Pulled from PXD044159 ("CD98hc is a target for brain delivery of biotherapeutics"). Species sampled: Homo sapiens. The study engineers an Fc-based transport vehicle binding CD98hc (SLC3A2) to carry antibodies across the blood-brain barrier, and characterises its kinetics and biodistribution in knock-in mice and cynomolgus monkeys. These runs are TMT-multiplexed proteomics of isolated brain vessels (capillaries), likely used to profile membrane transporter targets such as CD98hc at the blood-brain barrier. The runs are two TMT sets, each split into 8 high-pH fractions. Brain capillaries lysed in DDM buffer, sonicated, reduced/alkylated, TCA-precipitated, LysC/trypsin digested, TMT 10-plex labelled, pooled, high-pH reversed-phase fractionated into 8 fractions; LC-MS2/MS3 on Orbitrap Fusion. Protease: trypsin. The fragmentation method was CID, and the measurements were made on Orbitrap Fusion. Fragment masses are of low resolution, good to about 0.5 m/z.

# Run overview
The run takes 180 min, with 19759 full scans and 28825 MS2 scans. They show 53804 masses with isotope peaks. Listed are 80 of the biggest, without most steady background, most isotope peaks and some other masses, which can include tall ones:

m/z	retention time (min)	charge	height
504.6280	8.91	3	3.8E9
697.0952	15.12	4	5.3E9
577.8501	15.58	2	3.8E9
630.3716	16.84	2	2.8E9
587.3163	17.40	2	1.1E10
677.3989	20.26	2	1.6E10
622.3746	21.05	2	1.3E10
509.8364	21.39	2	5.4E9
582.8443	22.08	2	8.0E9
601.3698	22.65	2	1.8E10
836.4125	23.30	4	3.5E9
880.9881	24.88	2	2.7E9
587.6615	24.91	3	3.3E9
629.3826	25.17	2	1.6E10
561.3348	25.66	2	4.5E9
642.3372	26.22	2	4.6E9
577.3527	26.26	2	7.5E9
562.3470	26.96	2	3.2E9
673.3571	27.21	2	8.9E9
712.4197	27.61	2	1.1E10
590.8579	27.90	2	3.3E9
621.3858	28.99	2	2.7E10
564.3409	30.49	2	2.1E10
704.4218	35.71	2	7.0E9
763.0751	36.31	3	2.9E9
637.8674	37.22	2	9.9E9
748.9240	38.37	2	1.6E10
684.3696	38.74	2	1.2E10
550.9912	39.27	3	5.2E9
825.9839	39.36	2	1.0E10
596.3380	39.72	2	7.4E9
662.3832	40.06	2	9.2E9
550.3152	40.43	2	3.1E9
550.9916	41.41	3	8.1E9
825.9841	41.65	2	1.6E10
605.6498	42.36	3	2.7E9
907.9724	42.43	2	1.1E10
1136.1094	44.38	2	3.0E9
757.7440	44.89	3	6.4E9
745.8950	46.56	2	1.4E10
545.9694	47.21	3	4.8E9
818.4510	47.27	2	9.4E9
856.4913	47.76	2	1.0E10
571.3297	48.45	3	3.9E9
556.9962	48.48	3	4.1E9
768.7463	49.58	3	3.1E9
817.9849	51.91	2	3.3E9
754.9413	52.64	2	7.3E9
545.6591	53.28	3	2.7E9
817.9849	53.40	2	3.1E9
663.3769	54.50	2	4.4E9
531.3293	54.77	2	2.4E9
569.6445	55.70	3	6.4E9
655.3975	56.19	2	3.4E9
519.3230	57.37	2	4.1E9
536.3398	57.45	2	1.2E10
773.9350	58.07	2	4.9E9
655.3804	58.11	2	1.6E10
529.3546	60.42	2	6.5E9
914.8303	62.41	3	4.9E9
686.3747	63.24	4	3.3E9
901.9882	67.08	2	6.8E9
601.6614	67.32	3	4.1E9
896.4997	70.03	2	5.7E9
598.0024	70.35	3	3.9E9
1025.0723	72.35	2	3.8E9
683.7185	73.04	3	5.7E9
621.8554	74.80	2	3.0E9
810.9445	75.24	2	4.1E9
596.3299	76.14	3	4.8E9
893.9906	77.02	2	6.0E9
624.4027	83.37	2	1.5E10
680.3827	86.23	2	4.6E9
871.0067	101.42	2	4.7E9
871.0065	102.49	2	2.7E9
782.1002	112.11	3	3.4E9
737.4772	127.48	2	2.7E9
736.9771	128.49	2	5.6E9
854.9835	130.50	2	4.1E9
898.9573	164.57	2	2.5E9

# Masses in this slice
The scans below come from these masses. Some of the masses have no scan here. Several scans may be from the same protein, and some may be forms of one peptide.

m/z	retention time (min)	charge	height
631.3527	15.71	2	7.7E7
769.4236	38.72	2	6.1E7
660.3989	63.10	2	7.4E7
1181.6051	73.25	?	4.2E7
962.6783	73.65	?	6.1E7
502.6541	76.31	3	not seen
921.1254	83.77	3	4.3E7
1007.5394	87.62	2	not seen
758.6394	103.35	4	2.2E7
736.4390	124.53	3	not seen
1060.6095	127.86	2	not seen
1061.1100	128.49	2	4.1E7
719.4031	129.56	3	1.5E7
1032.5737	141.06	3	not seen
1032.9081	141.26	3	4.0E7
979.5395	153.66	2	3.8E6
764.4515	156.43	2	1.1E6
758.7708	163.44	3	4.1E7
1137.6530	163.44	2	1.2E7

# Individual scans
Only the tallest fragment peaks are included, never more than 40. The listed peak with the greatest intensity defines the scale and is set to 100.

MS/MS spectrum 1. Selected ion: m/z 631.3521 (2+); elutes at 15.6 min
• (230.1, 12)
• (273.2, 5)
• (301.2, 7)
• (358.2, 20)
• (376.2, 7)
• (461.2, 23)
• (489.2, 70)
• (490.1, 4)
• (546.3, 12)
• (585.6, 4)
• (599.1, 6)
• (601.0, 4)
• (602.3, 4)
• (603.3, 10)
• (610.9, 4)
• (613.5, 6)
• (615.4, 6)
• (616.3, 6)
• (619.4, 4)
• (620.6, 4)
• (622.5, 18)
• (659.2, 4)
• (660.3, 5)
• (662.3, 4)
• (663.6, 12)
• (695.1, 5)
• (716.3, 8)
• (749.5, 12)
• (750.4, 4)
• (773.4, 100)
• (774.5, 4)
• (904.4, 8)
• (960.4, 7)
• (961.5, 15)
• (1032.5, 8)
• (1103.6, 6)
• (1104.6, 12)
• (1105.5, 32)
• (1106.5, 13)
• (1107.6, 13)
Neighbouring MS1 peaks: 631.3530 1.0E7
Candidate sequences: {"[+229.1629]-AGMP[+15.9949]GGP[+15.9949]GK[+229.1629]": "75%"}
Peaks accounted for: y1 +K[+229.1629] (376.2) | y3 +P[+15.9949]G (546.3) | y4 +G (603.3) | y5 +G (660.3) | y6 +P[+15.9949] (773.4) | y7 +M (904.4) | y8 +G (961.5) | b1 +[+229.1629]-A (301.2) | b2 +G (358.2) | b3 +M (489.2) | b4 +P[+15.9949] (602.3) | b5 +G (659.2) | b6 +G (716.3) | a1 (273.2) | a3 (461.2) | precursor-H2O²⁺ (622.5) | b3 isotope (490.1) | y6 isotope (774.5)

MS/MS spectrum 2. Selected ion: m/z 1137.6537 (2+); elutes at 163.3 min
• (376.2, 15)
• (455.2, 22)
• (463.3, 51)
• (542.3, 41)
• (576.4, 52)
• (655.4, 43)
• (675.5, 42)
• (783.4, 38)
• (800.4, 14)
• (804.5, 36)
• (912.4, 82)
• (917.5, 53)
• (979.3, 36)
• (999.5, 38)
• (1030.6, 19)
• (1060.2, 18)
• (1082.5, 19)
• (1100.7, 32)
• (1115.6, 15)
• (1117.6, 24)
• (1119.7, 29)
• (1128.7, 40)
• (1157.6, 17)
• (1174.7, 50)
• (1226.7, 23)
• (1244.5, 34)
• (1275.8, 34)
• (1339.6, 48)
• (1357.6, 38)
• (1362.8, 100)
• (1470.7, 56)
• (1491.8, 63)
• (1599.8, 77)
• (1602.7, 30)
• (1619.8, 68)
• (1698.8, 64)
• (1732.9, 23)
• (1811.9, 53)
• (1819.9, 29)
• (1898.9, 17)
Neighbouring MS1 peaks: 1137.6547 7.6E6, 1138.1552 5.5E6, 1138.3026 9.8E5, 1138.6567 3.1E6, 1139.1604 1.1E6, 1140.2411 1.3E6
Candidate sequences: {"[+229.1629]-PQSIQESTGSIIEVLSK[+229.1629]": "99%"}
Peaks accounted for: y1 +K[+229.1629] (376.2) | y2 +S (463.3) | y3 +L (576.4) | y4 +V (675.5) | y5 +E (804.5) | y6 +I (917.5) | y7 +I (1030.6) | y8 +S (1117.6) | y9 +G (1174.7) | y10 +T (1275.8) | y11 +S (1362.8) | y12 +E (1491.8) | y13 +Q (1619.8) | y14 +I (1732.9) | y15 +S (1819.9) | b2 +[+229.1629]-PQ (455.2) | b3 +S (542.3) | b4 +I (655.4) | b5 +Q (783.4) | b6 +E (912.4) | b7 +S (999.5) | b10 +TGS (1244.5) | b11 +I (1357.6) | b12 +I (1470.7) | b13 +E (1599.8) | b14 +V (1698.8) | b15 +L (1811.9) | b16 +S (1898.9) | y13-NH3 (1602.7) | b8-H2O (1082.5) | b10-H2O (1226.7) | b11-H2O (1339.6) | b8 or y8-NH3 (1100.7) | b9 or y9-NH3 (1157.6) | precursor-H2O²⁺ (1128.7)

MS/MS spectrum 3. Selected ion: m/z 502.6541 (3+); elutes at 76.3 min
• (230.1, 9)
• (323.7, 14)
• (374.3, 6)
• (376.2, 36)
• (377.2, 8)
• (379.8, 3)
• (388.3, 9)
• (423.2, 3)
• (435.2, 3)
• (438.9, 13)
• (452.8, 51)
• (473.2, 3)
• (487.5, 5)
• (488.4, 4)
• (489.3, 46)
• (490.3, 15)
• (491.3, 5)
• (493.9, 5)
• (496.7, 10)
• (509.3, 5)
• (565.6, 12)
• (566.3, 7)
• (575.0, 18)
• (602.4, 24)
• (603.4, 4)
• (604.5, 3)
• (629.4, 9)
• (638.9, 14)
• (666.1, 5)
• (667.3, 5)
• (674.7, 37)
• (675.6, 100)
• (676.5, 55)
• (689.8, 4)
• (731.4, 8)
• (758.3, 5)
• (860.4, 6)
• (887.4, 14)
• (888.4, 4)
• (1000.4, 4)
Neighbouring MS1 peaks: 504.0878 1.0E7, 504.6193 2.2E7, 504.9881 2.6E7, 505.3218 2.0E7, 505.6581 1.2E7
Candidate sequences: {"[+229.1629]-FIRQ[+0.9840]EIIK[+229.1629]": "99%"}
Peaks accounted for: y1 +K[+229.1629] (376.2) | y2 +I (489.3) | y3 +I (602.4) | y4 +E (731.4) | y5 +Q[+0.9840] (860.4) | b3²⁺ +[+229.1629]-FIR (323.7) | b4²⁺ +Q[+0.9840] (388.3) | b5²⁺ +E (452.8) | b7²⁺ +II (566.3) | b3-NH3 (629.4) | b5-NH3 (887.4) | precursor-H2O³⁺ (496.7) | y3 isotope (603.4) | b5-NH3 isotope (888.4)

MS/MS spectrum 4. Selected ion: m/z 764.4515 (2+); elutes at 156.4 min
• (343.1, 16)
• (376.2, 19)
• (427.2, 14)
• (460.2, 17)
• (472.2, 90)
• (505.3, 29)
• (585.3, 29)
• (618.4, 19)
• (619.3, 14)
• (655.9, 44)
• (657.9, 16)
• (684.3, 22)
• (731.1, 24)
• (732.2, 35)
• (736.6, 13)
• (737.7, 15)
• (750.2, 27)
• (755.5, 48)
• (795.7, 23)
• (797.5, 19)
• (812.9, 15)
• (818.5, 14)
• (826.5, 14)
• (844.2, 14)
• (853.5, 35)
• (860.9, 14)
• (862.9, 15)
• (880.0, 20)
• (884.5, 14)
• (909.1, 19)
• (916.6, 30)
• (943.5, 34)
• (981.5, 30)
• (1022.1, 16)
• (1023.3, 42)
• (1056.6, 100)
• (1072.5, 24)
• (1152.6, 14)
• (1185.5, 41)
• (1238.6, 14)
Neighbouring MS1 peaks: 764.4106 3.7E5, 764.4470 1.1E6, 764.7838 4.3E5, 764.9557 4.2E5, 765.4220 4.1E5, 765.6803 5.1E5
Candidate sequences: {"[+229.1629]-LLEVLSGDSLPR": "99%"}
Peaks accounted for: y4 (472.2) | y9 (943.5) | y10 +E (1072.5) | y11 +L (1185.5) | b1 +[+229.1629]-L (343.1) | b3 +LE (585.3) | b4 +V (684.3) | b5 +L (797.5) | b6 +S (884.5) | b8 +GD (1056.6) | b10-H2O (1238.6) | precursor-H2O²⁺ (755.5)

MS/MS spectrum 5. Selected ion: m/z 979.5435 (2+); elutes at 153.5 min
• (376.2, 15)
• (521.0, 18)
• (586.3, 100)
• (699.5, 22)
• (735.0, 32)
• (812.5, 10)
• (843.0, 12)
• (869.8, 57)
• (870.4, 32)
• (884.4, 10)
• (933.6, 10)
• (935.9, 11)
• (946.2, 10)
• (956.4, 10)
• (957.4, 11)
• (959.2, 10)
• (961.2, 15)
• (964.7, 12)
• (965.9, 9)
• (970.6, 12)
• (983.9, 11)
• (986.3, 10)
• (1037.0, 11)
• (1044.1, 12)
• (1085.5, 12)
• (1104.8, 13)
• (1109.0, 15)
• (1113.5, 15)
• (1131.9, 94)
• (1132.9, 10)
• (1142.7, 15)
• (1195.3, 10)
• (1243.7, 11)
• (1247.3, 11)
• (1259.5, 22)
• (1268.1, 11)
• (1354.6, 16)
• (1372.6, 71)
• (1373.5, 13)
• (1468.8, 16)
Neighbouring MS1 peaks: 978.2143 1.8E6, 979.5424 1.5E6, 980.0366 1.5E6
Candidate sequences: {"C[+57.0215]ITDPQTGLC[+57.0215]LLPLK[+229.1629]": "90%"}
Peaks accounted for: y1 +K[+229.1629] (376.2) | y3 +PL (586.3) | y4 +L (699.5) | y5 +L (812.5) | y7 +LC[+57.0215] (1085.5) | y8 +G (1142.7) | y9 +T (1243.7) | y11 +PQ (1468.8) | y11²⁺ (735.0) | y13²⁺ +TD (843.0) | b9 (986.3) | b11 +C[+57.0215]L (1259.5) | b12 +L (1372.6) | b12-H2O (1354.6) | precursor-H2O²⁺ (970.6) | b12 isotope (1373.5)

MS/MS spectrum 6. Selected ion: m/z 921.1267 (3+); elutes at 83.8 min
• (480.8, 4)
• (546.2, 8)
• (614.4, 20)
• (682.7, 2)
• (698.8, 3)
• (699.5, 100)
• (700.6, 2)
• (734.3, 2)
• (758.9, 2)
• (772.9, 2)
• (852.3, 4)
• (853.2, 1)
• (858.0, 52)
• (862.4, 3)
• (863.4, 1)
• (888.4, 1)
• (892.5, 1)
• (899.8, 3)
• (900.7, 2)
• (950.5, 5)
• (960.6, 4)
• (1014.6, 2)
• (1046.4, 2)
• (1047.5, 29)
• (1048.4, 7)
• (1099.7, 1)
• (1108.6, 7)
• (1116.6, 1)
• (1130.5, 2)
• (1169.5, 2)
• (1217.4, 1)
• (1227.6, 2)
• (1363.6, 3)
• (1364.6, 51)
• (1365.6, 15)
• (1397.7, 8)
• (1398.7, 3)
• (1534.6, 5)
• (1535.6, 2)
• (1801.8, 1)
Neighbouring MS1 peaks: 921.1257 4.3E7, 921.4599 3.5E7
Candidate sequences: {"[+229.1629]-GDQGFQGQP[+15.9949]GFP[+15.9949]GPP[+15.9949]GPP[+15.9949]GFP[+15.9949]GK[+229.1629]": "70%"}
Peaks accounted for: y3 +P[+15.9949]GK[+229.1629] (546.2) | y7 (960.6) | y7²⁺ (480.8) | y10 +PP[+15.9949]G (1227.6) | y10²⁺ (614.4) | y12 +P[+15.9949]G (1397.7) | y12²⁺ (699.5) | y15²⁺ +P[+15.9949]GF (858.0) | y17²⁺ +GQ (950.5) | b5 (734.3) | b6 +Q (862.4) | b8 +GQ (1047.5) | b11 +P[+15.9949]GF (1364.6) | b13 +P[+15.9949]G (1534.6) | b16 +PP[+15.9949]G (1801.8) | b20²⁺ (1108.6) | b8 isotope (1048.4) | b11 isotope (1365.6) | y12 isotope (1398.7) | b13 isotope (1535.6)

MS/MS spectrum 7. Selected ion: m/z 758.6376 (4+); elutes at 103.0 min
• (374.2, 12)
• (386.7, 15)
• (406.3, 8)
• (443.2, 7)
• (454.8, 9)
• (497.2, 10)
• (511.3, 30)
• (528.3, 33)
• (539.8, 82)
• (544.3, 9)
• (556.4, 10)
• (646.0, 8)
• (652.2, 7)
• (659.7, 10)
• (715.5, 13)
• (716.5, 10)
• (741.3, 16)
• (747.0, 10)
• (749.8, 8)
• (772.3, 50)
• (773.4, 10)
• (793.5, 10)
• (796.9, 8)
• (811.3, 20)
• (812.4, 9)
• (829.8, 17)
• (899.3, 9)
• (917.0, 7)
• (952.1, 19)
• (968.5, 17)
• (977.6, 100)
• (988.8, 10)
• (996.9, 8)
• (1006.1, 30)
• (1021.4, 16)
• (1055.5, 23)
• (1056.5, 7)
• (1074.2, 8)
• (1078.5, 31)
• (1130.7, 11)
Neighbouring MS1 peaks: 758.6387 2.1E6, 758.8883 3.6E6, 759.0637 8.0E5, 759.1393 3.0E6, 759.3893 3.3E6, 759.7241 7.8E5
Candidate sequences: {"[+229.1629]-GSP[+15.9949]GPP[+15.9949]GPIGPP[+15.9949]GFP[+15.9949]GAVGSP[+15.9949]GLP[+15.9949]GLQGER": "35%"}
Peaks accounted for: y7 (772.3) | y7²⁺ (386.7) | y8²⁺ +L (443.2) | y10 +P[+15.9949]G (1055.5) | y10²⁺ (528.3) | y20²⁺ (977.6) | y21²⁺ +G (1006.1) | b2 +[+229.1629]-GS (374.2) | b4 +P[+15.9949]G (544.3) | b7 +PP[+15.9949]G (811.3) | b7²⁺ (406.3) | b8²⁺ +P (454.8) | b9 +I (1021.4) | b9²⁺ (511.3) | b10 +G (1078.5) | b10²⁺ (539.8) | b14²⁺ (747.0) | b18²⁺ (917.0) | b20²⁺ +GS (988.8) | b22²⁺ +P[+15.9949]G (1074.2) | y20-H2O²⁺ (968.5) | y21-H2O²⁺ (996.9) | b7-H2O (793.5) | b23²⁺ or y24-H2O²⁺ (1130.7) | y7 isotope (773.4) | b7 isotope (812.4) | y10 isotope (1056.5)

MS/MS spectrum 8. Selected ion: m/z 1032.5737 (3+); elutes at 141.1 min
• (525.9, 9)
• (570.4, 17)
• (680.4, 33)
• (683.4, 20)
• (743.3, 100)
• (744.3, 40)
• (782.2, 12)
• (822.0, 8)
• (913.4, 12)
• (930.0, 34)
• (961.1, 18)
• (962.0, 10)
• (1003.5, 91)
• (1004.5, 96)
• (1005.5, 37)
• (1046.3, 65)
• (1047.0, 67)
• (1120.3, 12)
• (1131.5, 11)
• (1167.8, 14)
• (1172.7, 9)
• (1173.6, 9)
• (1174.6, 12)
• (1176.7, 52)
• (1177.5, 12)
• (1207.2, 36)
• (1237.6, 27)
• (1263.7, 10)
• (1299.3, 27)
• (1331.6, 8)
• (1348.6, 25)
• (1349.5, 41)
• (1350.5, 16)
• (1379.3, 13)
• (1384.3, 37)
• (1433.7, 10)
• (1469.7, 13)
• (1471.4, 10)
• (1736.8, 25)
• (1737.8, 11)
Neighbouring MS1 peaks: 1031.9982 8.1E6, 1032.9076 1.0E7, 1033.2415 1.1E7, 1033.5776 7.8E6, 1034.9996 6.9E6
Candidate sequences: {"[+229.1629]-VAVAIPNRPPDAVLTDTTSLNQAALYR": "90%"}
Peaks accounted for: y11 (1237.6) | y16 (1736.8) | y22²⁺ (1207.2) | y23²⁺ +I (1263.7) | y24²⁺ +A (1299.3) | y25²⁺ +V (1348.6) | y26²⁺ +A (1384.3) | b4 (570.4) | b5 +I (683.4) | b8²⁺ +PNR (525.9) | b11²⁺ +PPD (680.4) | b14²⁺ +AVL (822.0) | b16²⁺ +TD (930.0) | b20²⁺ (1131.5) | a11 (1331.6) | y16 isotope (1737.8)

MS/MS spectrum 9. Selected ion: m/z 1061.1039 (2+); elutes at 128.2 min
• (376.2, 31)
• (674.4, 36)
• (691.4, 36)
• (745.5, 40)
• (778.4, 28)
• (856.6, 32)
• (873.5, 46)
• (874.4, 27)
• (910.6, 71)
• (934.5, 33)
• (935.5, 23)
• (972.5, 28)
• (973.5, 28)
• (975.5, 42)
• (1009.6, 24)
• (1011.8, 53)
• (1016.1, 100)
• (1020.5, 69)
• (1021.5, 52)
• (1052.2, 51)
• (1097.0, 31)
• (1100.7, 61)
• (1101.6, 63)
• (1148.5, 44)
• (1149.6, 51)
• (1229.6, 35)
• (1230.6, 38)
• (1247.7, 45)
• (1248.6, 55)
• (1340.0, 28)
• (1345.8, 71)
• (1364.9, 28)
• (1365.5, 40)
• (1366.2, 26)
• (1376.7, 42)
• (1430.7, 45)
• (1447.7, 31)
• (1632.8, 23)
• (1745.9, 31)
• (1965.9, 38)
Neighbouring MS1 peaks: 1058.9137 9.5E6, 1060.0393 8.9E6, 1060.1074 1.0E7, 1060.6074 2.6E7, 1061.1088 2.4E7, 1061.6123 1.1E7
Candidate sequences: {"[+229.1629]-GIYQSLEGAVQ[+0.9840]AGQLK[+229.1629]": "85%"}
Peaks accounted for: y1 +K[+229.1629] (376.2) | y4 +GQL (674.4) | y5 +A (745.5) | y7 +VQ[+0.9840] (973.5) | y9 +GA (1101.6) | y10 +E (1230.6) | y12 +SL (1430.7) | b4 (691.4) | b5 +S (778.4) | b7 +LE (1020.5) | b9 +GA (1148.5) | b10 +V (1247.7) | b11 +Q[+0.9840] (1376.7) | b12 +A (1447.7) | b14 +GQ (1632.8) | b15 +L (1745.9) | b6-H2O (873.5) | b10-H2O (1229.6) | precursor-H2O²⁺ (1052.2) | b7 isotope (1021.5)

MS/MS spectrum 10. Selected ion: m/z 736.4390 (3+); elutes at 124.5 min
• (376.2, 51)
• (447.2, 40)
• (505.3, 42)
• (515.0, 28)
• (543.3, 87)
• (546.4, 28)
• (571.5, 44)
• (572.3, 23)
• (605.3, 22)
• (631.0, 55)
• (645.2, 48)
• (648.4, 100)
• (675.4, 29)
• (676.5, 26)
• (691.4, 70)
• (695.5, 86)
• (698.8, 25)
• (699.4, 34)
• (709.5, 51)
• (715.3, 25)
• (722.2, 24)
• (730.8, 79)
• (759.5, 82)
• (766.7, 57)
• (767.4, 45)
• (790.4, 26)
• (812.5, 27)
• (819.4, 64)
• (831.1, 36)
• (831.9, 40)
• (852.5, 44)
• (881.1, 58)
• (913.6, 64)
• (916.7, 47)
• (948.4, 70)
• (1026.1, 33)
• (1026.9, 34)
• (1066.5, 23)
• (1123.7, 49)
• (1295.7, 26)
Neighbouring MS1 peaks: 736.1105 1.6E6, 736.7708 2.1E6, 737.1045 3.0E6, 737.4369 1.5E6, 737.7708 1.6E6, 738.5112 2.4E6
Candidate sequences: {"[+229.1629]-AK[+229.1629]LEQLFQ[+0.9840]DEVAK[+229.1629]": "80%", "[+229.1629]-AK[+229.1629]LEQ[+0.9840]LFQDEVAK[+229.1629]": "5%"}
Positional isomers that this scan does not fully resolve.
Peaks accounted for, taking the likeliest candidate: y1 +K[+229.1629] (376.2) | y2 +A (447.2) | y3 +V (546.4) | y4 +E (675.4) | y5 +D (790.4) | y7 +FQ[+0.9840] (1066.5) | b5²⁺ (515.0) | b6²⁺ +L (571.5) | b7²⁺ +F (645.2) | b8²⁺ +Q[+0.9840] (709.5) | b10²⁺ +DE (831.9) | b11²⁺ +V (881.1) | b12²⁺ +A (916.7) | precursor-H2O³⁺ (730.8)

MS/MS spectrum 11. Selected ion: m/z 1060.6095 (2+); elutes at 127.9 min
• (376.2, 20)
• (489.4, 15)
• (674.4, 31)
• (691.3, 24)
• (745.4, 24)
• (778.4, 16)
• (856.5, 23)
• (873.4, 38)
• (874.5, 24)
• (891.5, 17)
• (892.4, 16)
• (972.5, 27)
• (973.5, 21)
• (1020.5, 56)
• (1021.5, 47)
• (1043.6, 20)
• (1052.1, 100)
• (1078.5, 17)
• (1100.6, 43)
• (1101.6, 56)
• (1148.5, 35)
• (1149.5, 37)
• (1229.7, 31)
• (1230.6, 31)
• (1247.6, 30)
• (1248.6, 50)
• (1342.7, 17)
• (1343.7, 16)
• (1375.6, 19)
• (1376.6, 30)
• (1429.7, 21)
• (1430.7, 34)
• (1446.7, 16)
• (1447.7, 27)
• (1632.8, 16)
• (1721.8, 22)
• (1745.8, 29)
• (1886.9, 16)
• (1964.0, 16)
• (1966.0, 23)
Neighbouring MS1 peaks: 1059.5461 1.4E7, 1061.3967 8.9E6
Against scan 9, this peptide measures about 0.99 Da lighter. Shared peaks include that scan's b4, b5, b7, b9, b10, y1, y4 and y5.
Candidate sequences: {"[+229.1629]-GIYQSLEGAVQAGQLK[+229.1629]": "99%"}
Peaks accounted for: y1 +K[+229.1629] (376.2) | y2 +L (489.4) | y4 +GQ (674.4) | y5 +A (745.4) | y6 +Q (873.4) | y7 +V (972.5) | y8 +A (1043.6) | y9 +G (1100.6) | y10 +E (1229.7) | y11 +L (1342.7) | y12 +S (1429.7) | b4 (691.3) | b5 +S (778.4) | b6 +L (891.5) | b7 +E (1020.5) | b9 +GA (1148.5) | b10 +V (1247.6) | b11 +Q (1375.6) | b12 +A (1446.7) | y6-NH3 (856.5) | b10-NH3 (1230.6) | b7 isotope (1021.5) | y11 isotope (1343.7)

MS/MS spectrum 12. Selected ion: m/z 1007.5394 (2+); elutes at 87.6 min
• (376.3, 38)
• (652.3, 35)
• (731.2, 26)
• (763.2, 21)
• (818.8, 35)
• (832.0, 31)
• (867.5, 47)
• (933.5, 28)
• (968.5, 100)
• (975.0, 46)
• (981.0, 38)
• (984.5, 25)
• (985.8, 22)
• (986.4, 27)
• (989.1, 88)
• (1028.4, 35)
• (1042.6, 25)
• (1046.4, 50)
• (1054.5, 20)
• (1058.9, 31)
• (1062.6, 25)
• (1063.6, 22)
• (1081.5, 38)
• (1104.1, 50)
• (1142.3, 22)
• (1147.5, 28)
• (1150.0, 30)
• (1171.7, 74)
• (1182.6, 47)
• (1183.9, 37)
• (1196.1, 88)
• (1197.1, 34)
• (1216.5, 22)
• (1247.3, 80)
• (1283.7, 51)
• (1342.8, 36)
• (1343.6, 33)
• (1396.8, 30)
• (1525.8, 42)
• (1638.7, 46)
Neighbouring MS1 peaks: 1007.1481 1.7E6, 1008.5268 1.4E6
Candidate sequences: {"THYSELTTLTSQYIK[+229.1629]": "99%"}
Peaks accounted for: y1 +K[+229.1629] (376.3) | y3 +YI (652.3) | y5 +SQ (867.5) | y6 +T (968.5) | y7 +L (1081.5) | y8 +T (1182.6) | y9 +T (1283.7) | y10 +L (1396.8) | y11 +E (1525.8) | b6 (731.2) | b8 +TT (933.5) | b9 +L (1046.4) | b10 +T (1147.5) | b14 (1638.7) | b9-H2O (1028.4) | b11-H2O (1216.5)

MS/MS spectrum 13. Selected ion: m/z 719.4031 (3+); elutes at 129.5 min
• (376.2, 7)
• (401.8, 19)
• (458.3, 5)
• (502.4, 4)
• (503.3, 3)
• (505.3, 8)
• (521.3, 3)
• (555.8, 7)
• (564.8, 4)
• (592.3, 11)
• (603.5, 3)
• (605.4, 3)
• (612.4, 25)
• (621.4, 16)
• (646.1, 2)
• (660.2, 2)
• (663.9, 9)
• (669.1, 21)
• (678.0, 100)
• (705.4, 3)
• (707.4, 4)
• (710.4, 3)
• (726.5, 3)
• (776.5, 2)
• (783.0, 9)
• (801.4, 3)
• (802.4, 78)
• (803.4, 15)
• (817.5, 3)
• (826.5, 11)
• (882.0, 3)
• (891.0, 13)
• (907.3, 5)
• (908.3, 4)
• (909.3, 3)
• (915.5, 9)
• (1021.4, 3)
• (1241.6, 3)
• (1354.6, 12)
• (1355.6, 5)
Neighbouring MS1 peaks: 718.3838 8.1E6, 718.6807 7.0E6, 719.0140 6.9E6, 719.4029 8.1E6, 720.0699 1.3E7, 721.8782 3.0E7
Candidate sequences: {"C[+57.0215]RPDQLTGLSLLPLSEK[+229.1629]": "99%"}
Peaks accounted for: y1 +K[+229.1629] (376.2) | y2 +E (505.3) | y3 +S (592.3) | y4 +L (705.4) | y5 +P (802.4) | y5²⁺ (401.8) | y6 +L (915.5) | y6²⁺ (458.3) | b9²⁺ (521.3) | b10²⁺ +S (564.8) | b11 +L (1241.6) | b11²⁺ (621.4) | b12 +L (1354.6) | b12²⁺ (678.0) | b13²⁺ +P (726.5) | b14²⁺ +L (783.0) | b15²⁺ +S (826.5) | b16²⁺ +E (891.0) | b10-H2O²⁺ (555.8) | b11-H2O²⁺ (612.4) | b12-H2O²⁺ (669.1) | b15-H2O²⁺ (817.5) | b16-H2O²⁺ (882.0) | y5 isotope (803.4) | b12 isotope (1355.6)

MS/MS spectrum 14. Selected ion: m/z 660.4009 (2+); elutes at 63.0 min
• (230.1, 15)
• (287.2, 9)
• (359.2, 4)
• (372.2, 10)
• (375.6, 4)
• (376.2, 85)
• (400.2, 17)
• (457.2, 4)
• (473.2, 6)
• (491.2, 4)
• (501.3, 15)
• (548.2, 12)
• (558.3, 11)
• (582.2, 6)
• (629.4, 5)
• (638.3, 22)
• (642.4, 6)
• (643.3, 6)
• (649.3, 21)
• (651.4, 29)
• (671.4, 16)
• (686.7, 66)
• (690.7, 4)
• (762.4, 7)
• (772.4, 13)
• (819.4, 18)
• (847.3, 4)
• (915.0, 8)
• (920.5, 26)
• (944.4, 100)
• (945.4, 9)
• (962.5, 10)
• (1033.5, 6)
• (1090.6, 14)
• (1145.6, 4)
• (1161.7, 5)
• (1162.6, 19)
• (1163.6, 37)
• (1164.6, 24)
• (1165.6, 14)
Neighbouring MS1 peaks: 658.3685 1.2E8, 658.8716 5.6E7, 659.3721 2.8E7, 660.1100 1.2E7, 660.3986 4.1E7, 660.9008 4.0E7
Candidate sequences: {"[+229.1629]-GLTGLTGDK[+229.1629]": "99%"}
Peaks accounted for: y1 +K[+229.1629] (376.2) | y2 +D (491.2) | y3 +G (548.2) | y4 +T (649.3) | y5 +L (762.4) | y6 +G (819.4) | y7 +T (920.5) | y8 +L (1033.5) | b1 +[+229.1629]-G (287.2) | b2 +L (400.2) | b3 +T (501.3) | b4 +G (558.3) | b5 +L (671.4) | b6 +T (772.4) | b8 +GD (944.4) | y1-NH3 (359.2) | a2 (372.2) | precursor-H2O²⁺ (651.4) | b8 isotope (945.4)

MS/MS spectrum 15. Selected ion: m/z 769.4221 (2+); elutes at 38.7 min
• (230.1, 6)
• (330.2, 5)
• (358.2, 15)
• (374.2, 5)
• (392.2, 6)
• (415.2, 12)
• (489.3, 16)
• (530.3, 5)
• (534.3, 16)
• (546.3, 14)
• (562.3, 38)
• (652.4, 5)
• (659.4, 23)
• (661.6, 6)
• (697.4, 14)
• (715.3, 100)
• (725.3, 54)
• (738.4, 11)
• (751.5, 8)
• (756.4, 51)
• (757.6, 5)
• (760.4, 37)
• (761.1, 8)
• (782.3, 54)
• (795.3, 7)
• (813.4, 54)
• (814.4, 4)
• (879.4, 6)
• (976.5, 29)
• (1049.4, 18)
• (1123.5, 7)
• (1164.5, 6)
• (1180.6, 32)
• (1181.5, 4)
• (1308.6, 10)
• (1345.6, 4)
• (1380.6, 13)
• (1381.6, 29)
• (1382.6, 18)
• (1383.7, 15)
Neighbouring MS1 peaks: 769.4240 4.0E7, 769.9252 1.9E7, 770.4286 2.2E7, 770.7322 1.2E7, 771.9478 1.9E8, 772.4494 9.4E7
Candidate sequences: {"[+229.1629]-QGFYGPP[+15.9949]GP[+15.9949]K[+229.1629]": "90%"}
Peaks accounted for: y2 +P[+15.9949]K[+229.1629] (489.3) | y3 +G (546.3) | y4 +P[+15.9949] (659.4) | y5 +P (756.4) | y6 +G (813.4) | y7 +Y (976.5) | y8 +F (1123.5) | y9 +G (1180.6) | b1 +[+229.1629]-Q (358.2) | b2 +G (415.2) | b3 +F (562.3) | b4 +Y (725.3) | b5 +G (782.3) | b6 +P (879.4) | b8 +P[+15.9949]G (1049.4) | y5-H2O (738.4) | y6-H2O (795.3) | a1 (330.2) | a3 (534.3) | a4 (697.4) | precursor-H2O²⁺ (760.4) | y5 isotope (757.6) | y6 isotope (814.4) | y9 isotope (1181.5)

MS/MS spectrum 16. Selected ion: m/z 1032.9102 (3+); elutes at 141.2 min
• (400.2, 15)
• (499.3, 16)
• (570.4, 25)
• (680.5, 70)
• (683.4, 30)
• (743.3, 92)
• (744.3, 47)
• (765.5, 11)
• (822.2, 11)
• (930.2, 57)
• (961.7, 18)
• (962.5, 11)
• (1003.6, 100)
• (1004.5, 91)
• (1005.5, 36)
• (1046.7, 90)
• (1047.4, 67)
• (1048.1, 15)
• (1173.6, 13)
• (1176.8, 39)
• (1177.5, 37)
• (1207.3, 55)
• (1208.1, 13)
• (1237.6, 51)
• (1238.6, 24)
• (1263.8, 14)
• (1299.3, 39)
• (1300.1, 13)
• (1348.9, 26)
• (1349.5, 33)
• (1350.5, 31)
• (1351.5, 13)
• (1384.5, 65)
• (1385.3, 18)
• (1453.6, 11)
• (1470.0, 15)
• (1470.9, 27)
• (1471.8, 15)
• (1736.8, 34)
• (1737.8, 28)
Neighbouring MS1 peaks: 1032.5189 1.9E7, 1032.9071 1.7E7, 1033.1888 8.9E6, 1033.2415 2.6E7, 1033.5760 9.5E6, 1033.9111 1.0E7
Candidate sequences: {"[+229.1629]-VAVAIPNRPPDAVLTDTTSLNQAALYR as its M+1 isotope": "80%"}
Peaks accounted for: y11 (1237.6) | y13 +TD (1453.6) | y16 +AVL (1736.8) | y22²⁺ (1207.3) | y23²⁺ +I (1263.8) | y24²⁺ +A (1299.3) | y25²⁺ +V (1348.9) | y26²⁺ +A (1384.5) | b2 +[+229.1629]-VA (400.2) | b3 +V (499.3) | b4 +A (570.4) | b5 +I (683.4) | b11²⁺ (680.5) | b13²⁺ +AV (765.5) | b14²⁺ +L (822.2) | b16²⁺ +TD (930.2) | y11 isotope (1238.6) | y16 isotope (1737.8)

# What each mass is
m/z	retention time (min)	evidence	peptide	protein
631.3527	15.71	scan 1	[+229.1629]-AGMP[+15.9949]GGP[+15.9949]GK[+229.1629] (uncertain)	COL16A1, if the peptide is right
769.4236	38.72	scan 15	[+229.1629]-QGFYGPP[+15.9949]GP[+15.9949]K[+229.1629]	COL16A1
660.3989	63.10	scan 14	[+229.1629]-GLTGLTGDK[+229.1629]	COL16A1
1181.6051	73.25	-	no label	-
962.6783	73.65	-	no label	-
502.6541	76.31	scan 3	[+229.1629]-FIRQ[+0.9840]EIIK[+229.1629]	COL16A1
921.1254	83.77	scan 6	[+229.1629]-GDQGFQGQP[+15.9949]GFP[+15.9949]GPP[+15.9949]GPP[+15.9949]GFP[+15.9949]GK[+229.1629] (uncertain)	COL16A1, if the peptide is right
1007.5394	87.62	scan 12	THYSELTTLTSQYIK[+229.1629]	PLEC
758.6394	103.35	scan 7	[+229.1629]-GSP[+15.9949]GPP[+15.9949]GPIGPP[+15.9949]GFP[+15.9949]GAVGSP[+15.9949]GLP[+15.9949]GLQGER (only a guess)	COL16A1, if the peptide is right
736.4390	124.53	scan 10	[+229.1629]-AK[+229.1629]LEQLFQ[+0.9840]DEVAK[+229.1629] (site uncertain)	PLEC
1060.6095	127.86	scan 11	[+229.1629]-GIYQSLEGAVQAGQLK[+229.1629]	PLEC
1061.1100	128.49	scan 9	[+229.1629]-GIYQSLEGAVQ[+0.9840]AGQLK[+229.1629]	PLEC
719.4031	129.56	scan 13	C[+57.0215]RPDQLTGLSLLPLSEK[+229.1629]	PLEC
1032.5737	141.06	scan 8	[+229.1629]-VAVAIPNRPPDAVLTDTTSLNQAALYR	HSD17B4
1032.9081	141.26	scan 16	[+229.1629]-VAVAIPNRPPDAVLTDTTSLNQAALYR as its M+1 isotope (uncertain)	HSD17B4, if the peptide is right
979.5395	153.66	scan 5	C[+57.0215]ITDPQTGLC[+57.0215]LLPLK[+229.1629]	PLEC
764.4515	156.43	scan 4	[+229.1629]-LLEVLSGDSLPR	PLEC
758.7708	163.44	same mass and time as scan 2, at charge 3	[+229.1629]-PQSIQESTGSIIEVLSK[+229.1629]	HSD17B4
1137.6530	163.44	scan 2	[+229.1629]-PQSIQESTGSIIEVLSK[+229.1629]	HSD17B4

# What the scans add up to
- Scans 2 and 8: 2 peptides of Peroxisomal multifunctional enzyme type 2 (HSD17B4, P51659). These scans cover residues 285-301 and 480-506 of its 736 residues. Scan 16 may belong here too.
- Scans 3, 14 and 15: 3 peptides of Collagen alpha-1(XVI) chain (COL16A1, Q07092). These scans cover residues 1072-1080, 1358-1367 and 1442-1449 of its 1604 residues. Scans 1, 6 and 7 may belong here too.
- Scans 4, 5, 9, 10, 11, 12 and 13: 6 peptides of Plectin (PLEC, Q15149). These scans cover residues 216-227, 478-493, 1458-1472, 2651-2663, 3336-3352 and 4245-4259 of its 4684 residues.